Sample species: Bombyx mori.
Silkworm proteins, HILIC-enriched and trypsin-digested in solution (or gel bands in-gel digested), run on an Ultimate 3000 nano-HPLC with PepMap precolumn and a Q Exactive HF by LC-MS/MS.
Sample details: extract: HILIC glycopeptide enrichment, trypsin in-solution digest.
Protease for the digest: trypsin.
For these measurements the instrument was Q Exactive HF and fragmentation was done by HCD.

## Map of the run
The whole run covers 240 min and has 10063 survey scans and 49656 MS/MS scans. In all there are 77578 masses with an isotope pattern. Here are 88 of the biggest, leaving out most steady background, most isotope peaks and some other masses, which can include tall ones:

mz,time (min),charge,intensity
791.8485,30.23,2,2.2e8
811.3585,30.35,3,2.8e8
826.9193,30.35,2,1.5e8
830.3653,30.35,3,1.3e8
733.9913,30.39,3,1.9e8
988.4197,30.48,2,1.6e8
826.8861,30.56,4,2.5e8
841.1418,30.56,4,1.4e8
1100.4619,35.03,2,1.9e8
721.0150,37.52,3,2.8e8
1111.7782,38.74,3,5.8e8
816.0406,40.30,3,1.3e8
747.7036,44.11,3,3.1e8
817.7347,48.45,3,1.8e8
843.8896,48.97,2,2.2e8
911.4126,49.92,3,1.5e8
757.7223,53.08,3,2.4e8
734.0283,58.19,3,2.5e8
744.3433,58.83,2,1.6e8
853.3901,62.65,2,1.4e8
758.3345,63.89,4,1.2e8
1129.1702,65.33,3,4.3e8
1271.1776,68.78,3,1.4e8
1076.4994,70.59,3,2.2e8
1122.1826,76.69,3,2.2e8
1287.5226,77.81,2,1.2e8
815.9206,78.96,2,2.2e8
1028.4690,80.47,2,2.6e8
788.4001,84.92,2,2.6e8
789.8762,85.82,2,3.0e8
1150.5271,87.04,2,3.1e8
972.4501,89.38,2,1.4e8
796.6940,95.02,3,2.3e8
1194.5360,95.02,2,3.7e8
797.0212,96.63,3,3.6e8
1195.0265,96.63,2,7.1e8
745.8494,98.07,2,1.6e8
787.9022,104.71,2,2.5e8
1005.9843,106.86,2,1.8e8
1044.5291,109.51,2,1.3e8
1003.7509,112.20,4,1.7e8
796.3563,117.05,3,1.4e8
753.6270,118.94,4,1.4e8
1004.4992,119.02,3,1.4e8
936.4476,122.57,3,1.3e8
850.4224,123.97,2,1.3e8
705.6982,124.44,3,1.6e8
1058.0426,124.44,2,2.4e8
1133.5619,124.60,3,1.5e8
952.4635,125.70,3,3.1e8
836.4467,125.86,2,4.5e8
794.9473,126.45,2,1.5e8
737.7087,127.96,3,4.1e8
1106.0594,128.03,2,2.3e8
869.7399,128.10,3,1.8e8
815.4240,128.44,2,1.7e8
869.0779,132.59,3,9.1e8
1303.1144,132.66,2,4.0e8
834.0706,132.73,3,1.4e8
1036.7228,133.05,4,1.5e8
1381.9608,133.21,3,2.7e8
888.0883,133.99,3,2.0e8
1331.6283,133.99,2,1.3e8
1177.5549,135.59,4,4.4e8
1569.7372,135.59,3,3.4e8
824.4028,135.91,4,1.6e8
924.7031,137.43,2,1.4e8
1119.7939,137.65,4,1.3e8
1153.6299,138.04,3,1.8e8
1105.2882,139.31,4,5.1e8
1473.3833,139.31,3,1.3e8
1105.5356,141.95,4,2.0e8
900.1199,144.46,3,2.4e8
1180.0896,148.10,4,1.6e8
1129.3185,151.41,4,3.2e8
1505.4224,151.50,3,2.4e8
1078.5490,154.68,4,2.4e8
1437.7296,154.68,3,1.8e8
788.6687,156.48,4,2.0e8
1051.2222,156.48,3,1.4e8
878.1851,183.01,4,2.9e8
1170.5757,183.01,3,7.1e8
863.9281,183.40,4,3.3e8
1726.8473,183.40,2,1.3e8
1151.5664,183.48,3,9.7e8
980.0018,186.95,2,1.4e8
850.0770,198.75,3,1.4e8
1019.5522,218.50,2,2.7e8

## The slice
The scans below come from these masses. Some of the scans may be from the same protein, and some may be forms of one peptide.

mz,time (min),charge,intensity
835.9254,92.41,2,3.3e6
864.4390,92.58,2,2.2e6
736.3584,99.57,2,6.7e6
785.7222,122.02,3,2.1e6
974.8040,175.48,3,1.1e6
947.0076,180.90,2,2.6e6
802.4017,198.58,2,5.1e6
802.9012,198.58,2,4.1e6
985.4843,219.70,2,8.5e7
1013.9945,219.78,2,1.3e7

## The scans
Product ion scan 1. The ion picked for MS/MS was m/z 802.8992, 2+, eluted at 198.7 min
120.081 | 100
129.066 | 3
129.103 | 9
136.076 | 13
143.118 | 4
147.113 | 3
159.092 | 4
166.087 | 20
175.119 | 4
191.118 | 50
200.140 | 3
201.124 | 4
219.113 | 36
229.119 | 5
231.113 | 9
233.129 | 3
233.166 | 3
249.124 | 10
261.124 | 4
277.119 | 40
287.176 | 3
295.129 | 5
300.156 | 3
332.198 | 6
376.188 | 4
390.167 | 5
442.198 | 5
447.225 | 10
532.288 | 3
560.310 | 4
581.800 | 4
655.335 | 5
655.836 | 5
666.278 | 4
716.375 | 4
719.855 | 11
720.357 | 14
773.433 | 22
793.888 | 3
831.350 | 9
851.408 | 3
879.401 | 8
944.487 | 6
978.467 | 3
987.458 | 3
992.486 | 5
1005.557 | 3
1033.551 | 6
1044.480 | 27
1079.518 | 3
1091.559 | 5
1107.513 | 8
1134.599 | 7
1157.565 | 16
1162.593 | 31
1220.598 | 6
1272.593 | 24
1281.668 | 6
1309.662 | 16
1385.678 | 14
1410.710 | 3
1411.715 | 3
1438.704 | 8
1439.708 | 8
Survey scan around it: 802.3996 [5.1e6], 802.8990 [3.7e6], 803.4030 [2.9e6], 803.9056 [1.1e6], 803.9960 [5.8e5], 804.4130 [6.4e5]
Peptide: AFLDLGRPYEFEF at M+1
Estimated probability: 0.99
Interpreted peaks:
166.087 y1 +F
295.129 y2 +E
442.198 y3 +F
987.458 y7
1044.480 y8 +G
1157.565 y9 +L
1272.593 y10 +D
1385.678 y11 +L
219.113 b2 +AF
332.198 b3 +L
447.225 b4 +D
560.310 b5 +L
773.433 b7 +GR
1033.551 b9 +PY
1162.593 b10 +E
581.800 b10++
1309.662 b11 +F
655.335 b11++
1438.704 b12 +E
719.855 b12++
277.119 y2-H2O
191.118 a2
1005.557 a9
1134.599 a10
1281.668 a11
1410.710 a12
793.888 precursor-NH3++
201.124 int. LD-CO
229.119 int. LD
233.129 int. PY-CO
261.124 int. PY
376.188 int. FLD
390.167 int. PYE
666.278 int. PYEFE
120.081 imm F
136.076 imm Y
655.836 b11++ M+1
720.357 b12++ M+1
1411.715 a12 M+1
1439.708 b12 M+1

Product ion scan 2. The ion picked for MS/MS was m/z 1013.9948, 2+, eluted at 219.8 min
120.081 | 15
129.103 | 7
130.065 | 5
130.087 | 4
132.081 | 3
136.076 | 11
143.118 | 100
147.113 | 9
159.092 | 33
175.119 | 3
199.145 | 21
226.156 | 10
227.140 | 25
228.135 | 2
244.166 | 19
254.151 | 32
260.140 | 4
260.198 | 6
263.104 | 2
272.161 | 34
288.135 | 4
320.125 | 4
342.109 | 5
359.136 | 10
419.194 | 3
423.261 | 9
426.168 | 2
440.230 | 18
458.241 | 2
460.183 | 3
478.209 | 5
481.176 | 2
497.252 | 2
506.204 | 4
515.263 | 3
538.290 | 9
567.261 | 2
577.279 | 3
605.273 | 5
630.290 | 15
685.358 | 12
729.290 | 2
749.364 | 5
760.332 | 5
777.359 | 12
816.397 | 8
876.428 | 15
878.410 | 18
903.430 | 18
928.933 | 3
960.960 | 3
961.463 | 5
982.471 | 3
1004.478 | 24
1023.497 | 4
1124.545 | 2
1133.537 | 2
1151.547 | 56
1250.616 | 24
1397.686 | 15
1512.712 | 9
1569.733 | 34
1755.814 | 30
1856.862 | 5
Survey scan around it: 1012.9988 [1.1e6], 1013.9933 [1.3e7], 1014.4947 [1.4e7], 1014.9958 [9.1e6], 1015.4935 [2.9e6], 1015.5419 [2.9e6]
Peptide: (cam)-LTWGDFVFTSMFDYLK
Estimated probability: 0.60
Interpreted peaks:
147.113 y1 +K
260.198 y2 +L
423.261 y3 +Y
538.290 y4 +D
685.358 y5 +F
816.397 y6 +M
903.430 y7 +S
1004.478 y8 +T
1151.547 y9 +F
1250.616 y10 +V
1397.686 y11 +F
1512.712 y12 +D
1569.733 y13 +G
1755.814 y14 +W
878.410 y14++
1856.862 y15 +T
928.933 y15++
272.161 b2 +(cam)-LT
458.241 b3 +W
515.263 b4 +G
630.290 b5 +D
777.359 b6 +F
876.428 b7 +V
1023.497 b8 +F
1124.545 b9 +T
129.103 y1-H2O
130.087 y1-NH3
1133.537 y9-H2O
254.151 b2-H2O
440.230 b3-H2O
497.252 b4-H2O
143.118 a1
244.166 a2
749.364 a6
260.140 int. TW-CO
263.104 int. DF
288.135 int. TW
320.125 int. GDF
359.136 int. WGD
419.194 int. GDFV
426.168 int. FDY
460.183 int. TWGD
481.176 int. SMFD
506.204 int. WGDF
120.081 imm F
136.076 imm Y
159.092 imm W

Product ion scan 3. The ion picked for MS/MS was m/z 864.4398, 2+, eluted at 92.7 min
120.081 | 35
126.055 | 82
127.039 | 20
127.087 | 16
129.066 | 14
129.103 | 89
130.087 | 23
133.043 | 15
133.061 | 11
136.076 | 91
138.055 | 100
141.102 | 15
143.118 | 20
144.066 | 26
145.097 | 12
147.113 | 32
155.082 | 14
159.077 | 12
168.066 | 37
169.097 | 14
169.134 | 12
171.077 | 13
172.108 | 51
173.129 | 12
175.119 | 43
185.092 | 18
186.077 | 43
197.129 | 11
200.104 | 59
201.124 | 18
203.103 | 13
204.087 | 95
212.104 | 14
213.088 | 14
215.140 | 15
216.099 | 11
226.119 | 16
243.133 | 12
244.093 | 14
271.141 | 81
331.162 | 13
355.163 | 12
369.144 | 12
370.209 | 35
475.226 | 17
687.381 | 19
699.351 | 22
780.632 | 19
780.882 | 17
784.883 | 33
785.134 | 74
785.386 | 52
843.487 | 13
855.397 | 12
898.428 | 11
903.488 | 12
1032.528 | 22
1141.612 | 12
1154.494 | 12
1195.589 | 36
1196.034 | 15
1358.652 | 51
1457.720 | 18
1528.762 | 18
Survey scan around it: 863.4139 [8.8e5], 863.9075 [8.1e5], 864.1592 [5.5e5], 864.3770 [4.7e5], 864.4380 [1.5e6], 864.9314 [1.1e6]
Peptide: (cam)-AAAVYYEADEELKAK
Estimated probability: 0.80
Interpreted peaks:
147.113 y1 +K
903.488 y8
1032.528 y9 +E
1195.589 y10 +Y
1358.652 y11 +Y
1457.720 y12 +V
1528.762 y13 +A
129.066 b1 +(cam)-A
200.104 b2 +A
271.141 b3 +A
370.209 b4 +V
129.103 y1-H2O
130.087 y1-NH3
201.124 y2-NH3
172.108 a2
136.076 imm Y

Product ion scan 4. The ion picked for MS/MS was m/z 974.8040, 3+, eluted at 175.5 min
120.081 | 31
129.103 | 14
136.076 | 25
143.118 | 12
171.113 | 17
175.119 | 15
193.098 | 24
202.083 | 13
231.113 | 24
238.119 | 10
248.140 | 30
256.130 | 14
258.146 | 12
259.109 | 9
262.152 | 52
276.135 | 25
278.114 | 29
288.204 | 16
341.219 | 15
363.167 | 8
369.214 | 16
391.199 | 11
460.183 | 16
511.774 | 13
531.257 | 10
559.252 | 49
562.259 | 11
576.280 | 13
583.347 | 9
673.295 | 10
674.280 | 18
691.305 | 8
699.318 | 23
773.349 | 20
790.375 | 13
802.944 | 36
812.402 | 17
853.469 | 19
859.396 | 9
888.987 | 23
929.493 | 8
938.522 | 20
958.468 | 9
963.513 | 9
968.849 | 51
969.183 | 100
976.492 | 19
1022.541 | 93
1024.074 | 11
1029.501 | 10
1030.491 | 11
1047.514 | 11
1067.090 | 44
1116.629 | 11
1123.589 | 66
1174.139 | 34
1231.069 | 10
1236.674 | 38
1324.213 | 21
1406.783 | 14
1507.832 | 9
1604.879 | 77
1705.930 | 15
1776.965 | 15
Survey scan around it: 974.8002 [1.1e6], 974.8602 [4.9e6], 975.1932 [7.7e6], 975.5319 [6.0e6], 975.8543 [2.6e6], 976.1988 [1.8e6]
Peptide: (cam)-YGLAGANDEEAFEIDQNVEFLHDIR
Estimated probability: 0.30
Interpreted peaks:
175.119 y1 +R
288.204 y2 +I
929.493 y7
1231.069 y21++
278.114 b2 +(cam)-YG
391.199 b3 +L
193.098 a1
120.081 imm F
136.076 imm Y

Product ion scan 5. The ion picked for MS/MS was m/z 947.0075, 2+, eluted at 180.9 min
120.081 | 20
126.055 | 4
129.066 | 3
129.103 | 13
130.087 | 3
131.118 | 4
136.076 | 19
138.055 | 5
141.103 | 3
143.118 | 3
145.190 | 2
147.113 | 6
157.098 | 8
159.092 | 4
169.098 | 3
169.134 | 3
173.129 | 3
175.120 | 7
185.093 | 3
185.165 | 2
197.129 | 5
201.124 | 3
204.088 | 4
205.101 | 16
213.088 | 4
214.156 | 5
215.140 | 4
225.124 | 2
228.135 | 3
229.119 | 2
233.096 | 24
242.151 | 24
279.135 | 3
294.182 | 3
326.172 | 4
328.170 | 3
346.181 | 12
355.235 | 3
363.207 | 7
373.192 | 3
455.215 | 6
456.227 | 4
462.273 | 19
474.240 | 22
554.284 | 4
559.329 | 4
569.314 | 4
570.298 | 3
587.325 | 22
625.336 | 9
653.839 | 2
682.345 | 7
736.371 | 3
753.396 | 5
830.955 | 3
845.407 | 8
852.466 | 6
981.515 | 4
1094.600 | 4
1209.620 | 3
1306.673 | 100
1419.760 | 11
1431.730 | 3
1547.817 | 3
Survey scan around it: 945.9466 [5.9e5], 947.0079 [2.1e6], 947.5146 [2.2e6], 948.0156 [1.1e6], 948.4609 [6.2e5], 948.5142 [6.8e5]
Peptide: TMLQIPDLEVQYPAFK
Estimated probability: 0.99
Interpreted peaks:
147.113 y1 +K
294.182 y2 +F
462.273 y4 +PA
625.336 y5 +Y
753.396 y6 +Q
852.466 y7 +V
981.515 y8 +E
1094.600 y9 +L
1209.620 y10 +D
1306.673 y11 +P
653.839 y11++
1419.760 y12 +I
1547.817 y13 +Q
830.955 y14++ +L
233.096 b2 +TM
346.181 b3 +L
474.240 b4 +Q
587.325 b5 +I
1431.730 b12
129.103 y1-H2O
130.087 y1-NH3
736.371 y6-NH3
328.170 b3-H2O
456.227 b4-H2O
569.314 b5-H2O
570.298 b5-NH3
205.101 a2
559.329 a5
141.103 int. PA-CO
169.098 int. PA
185.093 int. PD-CO
201.124 int. DL-CO
213.088 int. PD
214.156 int. LQ-CO
228.135 int. VQ
229.119 int. DL
242.151 int. LQ
326.172 int. IPD
355.235 int. LQI
373.192 int. MLQ
455.215 int. PDLE
554.284 int. PDLEV
682.345 int. PDLEVQ
120.081 imm F
136.076 imm Y

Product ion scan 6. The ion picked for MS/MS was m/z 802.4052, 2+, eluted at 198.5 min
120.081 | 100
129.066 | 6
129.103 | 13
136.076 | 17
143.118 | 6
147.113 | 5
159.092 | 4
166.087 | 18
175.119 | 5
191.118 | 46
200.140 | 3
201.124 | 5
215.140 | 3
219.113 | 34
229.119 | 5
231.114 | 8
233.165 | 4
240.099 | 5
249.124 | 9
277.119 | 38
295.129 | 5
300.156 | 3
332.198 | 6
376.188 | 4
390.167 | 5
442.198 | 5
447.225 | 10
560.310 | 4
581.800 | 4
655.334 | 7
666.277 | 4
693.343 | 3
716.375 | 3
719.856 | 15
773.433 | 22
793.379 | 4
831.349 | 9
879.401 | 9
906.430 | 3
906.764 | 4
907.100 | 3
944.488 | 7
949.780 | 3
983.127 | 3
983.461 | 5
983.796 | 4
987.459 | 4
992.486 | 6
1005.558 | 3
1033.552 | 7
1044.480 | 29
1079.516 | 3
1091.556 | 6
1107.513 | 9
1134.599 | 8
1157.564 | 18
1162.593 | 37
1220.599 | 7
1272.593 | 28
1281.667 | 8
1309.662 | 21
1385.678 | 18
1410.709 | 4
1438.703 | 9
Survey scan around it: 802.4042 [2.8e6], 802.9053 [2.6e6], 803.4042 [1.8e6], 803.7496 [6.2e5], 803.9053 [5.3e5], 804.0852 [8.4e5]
Peptide: AFLDLGRPYEFEF
Estimated probability: 0.99
Interpreted peaks:
166.087 y1 +F
295.129 y2 +E
442.198 y3 +F
987.459 y7
1044.480 y8 +G
1157.564 y9 +L
1272.593 y10 +D
1385.678 y11 +L
693.343 y11++
219.113 b2 +AF
332.198 b3 +L
447.225 b4 +D
560.310 b5 +L
773.433 b7 +GR
1033.552 b9 +PY
1162.593 b10 +E
581.800 b10++
1309.662 b11 +F
655.334 b11++
1438.703 b12 +E
719.856 b12++
277.119 y2-H2O
191.118 a2
1005.558 a9
1134.599 a10
1281.667 a11
1410.709 a12
201.124 int. LD-CO
229.119 int. LD
376.188 int. FLD
390.167 int. PYE
666.277 int. PYEFE
120.081 imm F
136.076 imm Y

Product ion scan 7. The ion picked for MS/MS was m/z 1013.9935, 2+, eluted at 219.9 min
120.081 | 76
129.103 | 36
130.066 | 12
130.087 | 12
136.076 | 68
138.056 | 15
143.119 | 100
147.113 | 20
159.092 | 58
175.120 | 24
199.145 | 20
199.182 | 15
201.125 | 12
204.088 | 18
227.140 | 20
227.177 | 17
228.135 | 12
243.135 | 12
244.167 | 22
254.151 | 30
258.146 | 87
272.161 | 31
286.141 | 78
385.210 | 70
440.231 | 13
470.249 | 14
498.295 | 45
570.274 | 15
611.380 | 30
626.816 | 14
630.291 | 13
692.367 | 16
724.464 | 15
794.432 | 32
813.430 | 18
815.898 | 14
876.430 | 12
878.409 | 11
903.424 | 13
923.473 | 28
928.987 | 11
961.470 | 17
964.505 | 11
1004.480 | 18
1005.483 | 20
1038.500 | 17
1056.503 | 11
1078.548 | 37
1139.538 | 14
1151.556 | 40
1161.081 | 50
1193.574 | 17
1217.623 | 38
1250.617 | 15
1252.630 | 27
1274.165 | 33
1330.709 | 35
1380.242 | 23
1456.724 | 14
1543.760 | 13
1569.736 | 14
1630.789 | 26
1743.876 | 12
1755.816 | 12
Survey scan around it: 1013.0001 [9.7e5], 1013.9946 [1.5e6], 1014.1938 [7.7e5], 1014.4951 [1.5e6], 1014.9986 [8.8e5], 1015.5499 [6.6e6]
Peptide: (cam)-LTWGDFVFTSMFDYLK
Estimated probability: 0.55
Interpreted peaks:
147.113 y1 +K
903.424 y7
1004.480 y8 +T
1151.556 y9 +F
1250.617 y10 +V
1569.736 y13 +GDF
1755.816 y14 +W
878.409 y14++
272.161 b2 +(cam)-LT
630.291 b5 +WGD
876.430 b7 +FV
129.103 y1-H2O
130.087 y1-NH3
254.151 b2-H2O
440.231 b3-H2O
1193.574 b10-H2O
143.119 a1
244.167 a2
1005.483 precursor-NH3++
120.081 imm F
136.076 imm Y
159.092 imm W

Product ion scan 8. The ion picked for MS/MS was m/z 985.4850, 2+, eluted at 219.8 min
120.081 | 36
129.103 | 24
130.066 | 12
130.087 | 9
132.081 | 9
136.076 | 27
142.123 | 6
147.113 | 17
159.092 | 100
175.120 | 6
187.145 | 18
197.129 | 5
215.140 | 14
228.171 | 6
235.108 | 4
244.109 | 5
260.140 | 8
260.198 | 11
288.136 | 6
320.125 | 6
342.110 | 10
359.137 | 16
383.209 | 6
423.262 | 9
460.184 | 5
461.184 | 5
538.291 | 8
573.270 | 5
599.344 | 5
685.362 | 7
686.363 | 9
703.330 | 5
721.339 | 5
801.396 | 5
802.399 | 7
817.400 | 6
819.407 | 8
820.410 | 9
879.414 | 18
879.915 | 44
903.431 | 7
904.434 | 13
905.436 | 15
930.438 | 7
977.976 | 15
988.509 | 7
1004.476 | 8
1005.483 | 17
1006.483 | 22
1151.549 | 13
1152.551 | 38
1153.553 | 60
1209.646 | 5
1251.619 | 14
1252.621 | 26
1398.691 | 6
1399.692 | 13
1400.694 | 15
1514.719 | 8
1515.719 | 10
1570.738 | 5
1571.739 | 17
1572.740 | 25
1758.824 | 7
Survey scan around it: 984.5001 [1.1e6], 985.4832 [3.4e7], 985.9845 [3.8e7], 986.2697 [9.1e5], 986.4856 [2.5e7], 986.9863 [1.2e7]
Peptide: LTWGDFVFTSMFDYLK
Estimated probability: 0.99
Interpreted peaks:
147.113 y1 +K
260.198 y2 +L
423.262 y3 +Y
538.291 y4 +D
685.362 y5 +F
903.431 y7 +SM
1004.476 y8 +T
1151.549 y9 +F
215.140 b2 +LT
573.270 b5 +WGD
819.407 b7 +FV
129.103 y1-H2O
130.087 y1-NH3
197.129 b2-H2O
383.209 b3-H2O
801.396 b7-H2O
187.145 a2
320.125 int. GDF
359.137 int. WGD
460.184 int. TWGD
120.081 imm F
136.076 imm Y
159.092 imm W
820.410 b7 M+1

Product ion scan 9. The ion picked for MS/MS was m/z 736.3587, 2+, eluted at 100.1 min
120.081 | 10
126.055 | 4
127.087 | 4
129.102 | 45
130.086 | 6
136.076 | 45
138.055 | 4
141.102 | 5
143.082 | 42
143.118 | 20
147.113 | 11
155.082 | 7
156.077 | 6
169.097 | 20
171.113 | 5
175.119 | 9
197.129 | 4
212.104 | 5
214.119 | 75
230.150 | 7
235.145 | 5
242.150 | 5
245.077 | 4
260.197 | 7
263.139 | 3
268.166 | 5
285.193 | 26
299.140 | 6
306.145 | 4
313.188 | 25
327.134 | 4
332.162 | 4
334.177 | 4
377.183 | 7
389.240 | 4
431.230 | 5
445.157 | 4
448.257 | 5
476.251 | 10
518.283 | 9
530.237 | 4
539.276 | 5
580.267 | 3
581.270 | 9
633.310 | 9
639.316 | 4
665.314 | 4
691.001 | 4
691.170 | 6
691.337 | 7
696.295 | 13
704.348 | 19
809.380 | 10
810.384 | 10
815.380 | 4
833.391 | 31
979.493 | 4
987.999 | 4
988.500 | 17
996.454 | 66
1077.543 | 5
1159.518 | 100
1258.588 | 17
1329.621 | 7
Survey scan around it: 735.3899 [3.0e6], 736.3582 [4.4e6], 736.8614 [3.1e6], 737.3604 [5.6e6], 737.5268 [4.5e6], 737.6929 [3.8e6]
Peptide: AAAVYYEADEELK
Estimated probability: 0.99
Interpreted peaks:
147.113 y1 +K
260.197 y2 +L
389.240 y3 +E
518.283 y4 +E
633.310 y5 +D
704.348 y6 +A
833.391 y7 +E
996.454 y8 +Y
1159.518 y9 +Y
580.267 y9++
1258.588 y10 +V
1329.621 y11 +A
665.314 y11++
143.082 b2 +AA
214.119 b3 +A
313.188 b4 +V
476.251 b5 +Y
639.316 b6 +Y
129.102 y1-H2O
130.086 y1-NH3
815.380 y7-H2O
285.193 a4
448.257 a5
143.118 int. AV-CO
171.113 int. AV
235.145 int. VY-CO
242.150 int. AAV
245.077 int. DE
263.139 int. VY
299.140 int. YY-CO
327.134 int. YY
334.177 int. AVY
445.157 int. EADE
136.076 imm Y

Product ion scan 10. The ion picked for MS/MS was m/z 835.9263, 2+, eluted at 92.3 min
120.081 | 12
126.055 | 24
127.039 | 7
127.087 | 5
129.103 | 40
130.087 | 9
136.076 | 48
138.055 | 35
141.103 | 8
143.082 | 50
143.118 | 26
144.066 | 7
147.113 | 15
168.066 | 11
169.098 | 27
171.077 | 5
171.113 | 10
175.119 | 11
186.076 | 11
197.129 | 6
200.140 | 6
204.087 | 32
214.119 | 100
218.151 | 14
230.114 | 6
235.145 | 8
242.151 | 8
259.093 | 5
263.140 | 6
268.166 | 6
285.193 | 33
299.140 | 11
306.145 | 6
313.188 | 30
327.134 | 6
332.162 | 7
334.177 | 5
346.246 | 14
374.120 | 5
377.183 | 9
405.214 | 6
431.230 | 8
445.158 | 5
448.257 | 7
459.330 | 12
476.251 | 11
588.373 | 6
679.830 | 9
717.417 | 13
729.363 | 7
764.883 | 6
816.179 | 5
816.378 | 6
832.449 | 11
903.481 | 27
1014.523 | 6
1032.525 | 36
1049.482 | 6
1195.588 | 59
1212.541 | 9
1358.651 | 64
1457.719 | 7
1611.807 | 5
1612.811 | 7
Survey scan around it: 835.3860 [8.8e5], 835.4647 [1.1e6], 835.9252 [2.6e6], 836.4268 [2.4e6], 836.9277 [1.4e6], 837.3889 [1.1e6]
Compared with scan 9, the neutral mass is about 199.14 Da heavier. Shared peaks include that scan's b2, b3, b4, b5 and y1. Moved by the same mass: that scan's y2 to 459.330 (y4 here), y3 to 588.373 (y5 here), y4 to 717.417 (y6 here), y5 to 832.449 (y7 here), y6 to 903.481 (y8 here).
Peptide: AAAVYYEADEELKAK
Estimated probability: 0.99
Interpreted peaks:
147.113 y1 +K
218.151 y2 +A
346.246 y3 +K
459.330 y4 +L
588.373 y5 +E
717.417 y6 +E
832.449 y7 +D
903.481 y8 +A
1032.525 y9 +E
1195.588 y10 +Y
1358.651 y11 +Y
679.830 y11++
1457.719 y12 +V
729.363 y12++
764.883 y13++ +A
143.082 b2 +AA
214.119 b3 +A
313.188 b4 +V
476.251 b5 +Y
129.103 y1-H2O
130.087 y1-NH3
200.140 y2-H2O
285.193 a4
448.257 a5
143.118 int. AV-CO
171.113 int. AV
235.145 int. VY-CO
242.151 int. AAV
259.093 int. EE
263.140 int. VY
299.140 int. YY-CO
327.134 int. YY
334.177 int. AVY
374.120 int. DEE
405.214 int. AAVY
445.158 int. EADE
136.076 imm Y

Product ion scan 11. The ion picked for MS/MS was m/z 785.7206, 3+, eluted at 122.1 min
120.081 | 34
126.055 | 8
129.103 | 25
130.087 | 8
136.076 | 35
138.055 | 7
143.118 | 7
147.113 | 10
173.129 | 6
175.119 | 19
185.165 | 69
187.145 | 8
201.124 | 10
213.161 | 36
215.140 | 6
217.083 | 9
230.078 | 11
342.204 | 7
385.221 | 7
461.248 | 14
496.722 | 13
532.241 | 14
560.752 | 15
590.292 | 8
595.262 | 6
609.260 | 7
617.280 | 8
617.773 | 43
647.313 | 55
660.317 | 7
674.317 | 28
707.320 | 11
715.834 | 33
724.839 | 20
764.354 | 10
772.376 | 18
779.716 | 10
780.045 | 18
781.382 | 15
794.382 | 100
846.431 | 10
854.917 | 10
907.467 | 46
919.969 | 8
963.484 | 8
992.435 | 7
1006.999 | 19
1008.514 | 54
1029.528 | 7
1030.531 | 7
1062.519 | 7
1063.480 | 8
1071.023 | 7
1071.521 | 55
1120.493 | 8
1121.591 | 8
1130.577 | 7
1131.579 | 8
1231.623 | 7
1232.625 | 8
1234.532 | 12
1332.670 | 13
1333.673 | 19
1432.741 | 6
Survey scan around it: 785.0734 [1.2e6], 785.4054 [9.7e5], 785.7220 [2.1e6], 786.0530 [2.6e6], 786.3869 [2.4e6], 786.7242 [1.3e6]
Peptide: DNIHHFGGNAGNLTIFGESAGAR
Estimated probability: 0.99
Interpreted peaks:
175.119 y1 +R
461.248 y5
590.292 y6 +E
647.313 y7 +G
794.382 y8 +F
907.467 y9 +I
1008.514 y10 +T
1121.591 y11 +L
1006.999 y20++
230.078 b2 +DN
617.280 b5 +IHH
764.354 b6 +F
992.435 b9 +GGN
496.722 b9++
1063.480 b10 +A
532.241 b10++
1120.493 b11 +G
560.752 b11++
1234.532 b12 +N
617.773 b12++
674.317 b13++ +L
724.839 b14++ +T
781.382 b15++ +I
854.917 b16++ +F
609.260 b12-NH3++
715.834 b14-H2O++
772.376 b15-H2O++
779.716 precursor-H2O+++
780.045 precursor-NH3+++
187.145 int. LT-CO
215.140 int. LT
217.083 int. ES
120.081 imm F
Likely also present: LVESSFTSAVTTTTSEDVITHK, 3+, precursor 785.07. Ions: y1 147.113, b2 213.161, b3 342.204, y3 385.221, y9 1029.528, y10 1130.577, y11 1231.623, y12 1332.670

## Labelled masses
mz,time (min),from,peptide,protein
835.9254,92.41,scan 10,AAAVYYEADEELKAK,glutathione transferase (Q7Z1E3)
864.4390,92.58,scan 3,(cam)-AAAVYYEADEELKAK (uncertain),"glutathione transferase (Q7Z1E3), if the peptide is right"
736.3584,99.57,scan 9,AAAVYYEADEELK,glutathione transferase (Q7Z1E3)
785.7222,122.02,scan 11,DNIHHFGGNAGNLTIFGESAGAR,Carboxylesterase type B domain-containing protein (A0A8R2M7F2)
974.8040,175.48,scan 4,(cam)-YGLAGANDEEAFEIDQNVEFLHDIR (only a guess),"glutathione transferase (Q7Z1E3), if the peptide is right"
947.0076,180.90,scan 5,TMLQIPDLEVQYPAFK,glutathione transferase (Q7Z1E3)
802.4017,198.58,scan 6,AFLDLGRPYEFEF,glutathione transferase (Q7Z1E3)
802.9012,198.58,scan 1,AFLDLGRPYEFEF at M+1,glutathione transferase (Q7Z1E3)
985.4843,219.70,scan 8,LTWGDFVFTSMFDYLK,glutathione transferase (Q7Z1E3)
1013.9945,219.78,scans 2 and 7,(cam)-LTWGDFVFTSMFDYLK (uncertain),"glutathione transferase (Q7Z1E3), if the peptide is right"

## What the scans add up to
- Scans 1, 5, 6, 8, 9 and 10: 5 peptides of glutathione transferase (692631, Q7Z1E3). These scans cover residues 102-116, 149-180 and 194-206 of its 206 residues. Scans 2, 3, 4 and 7 may belong here too.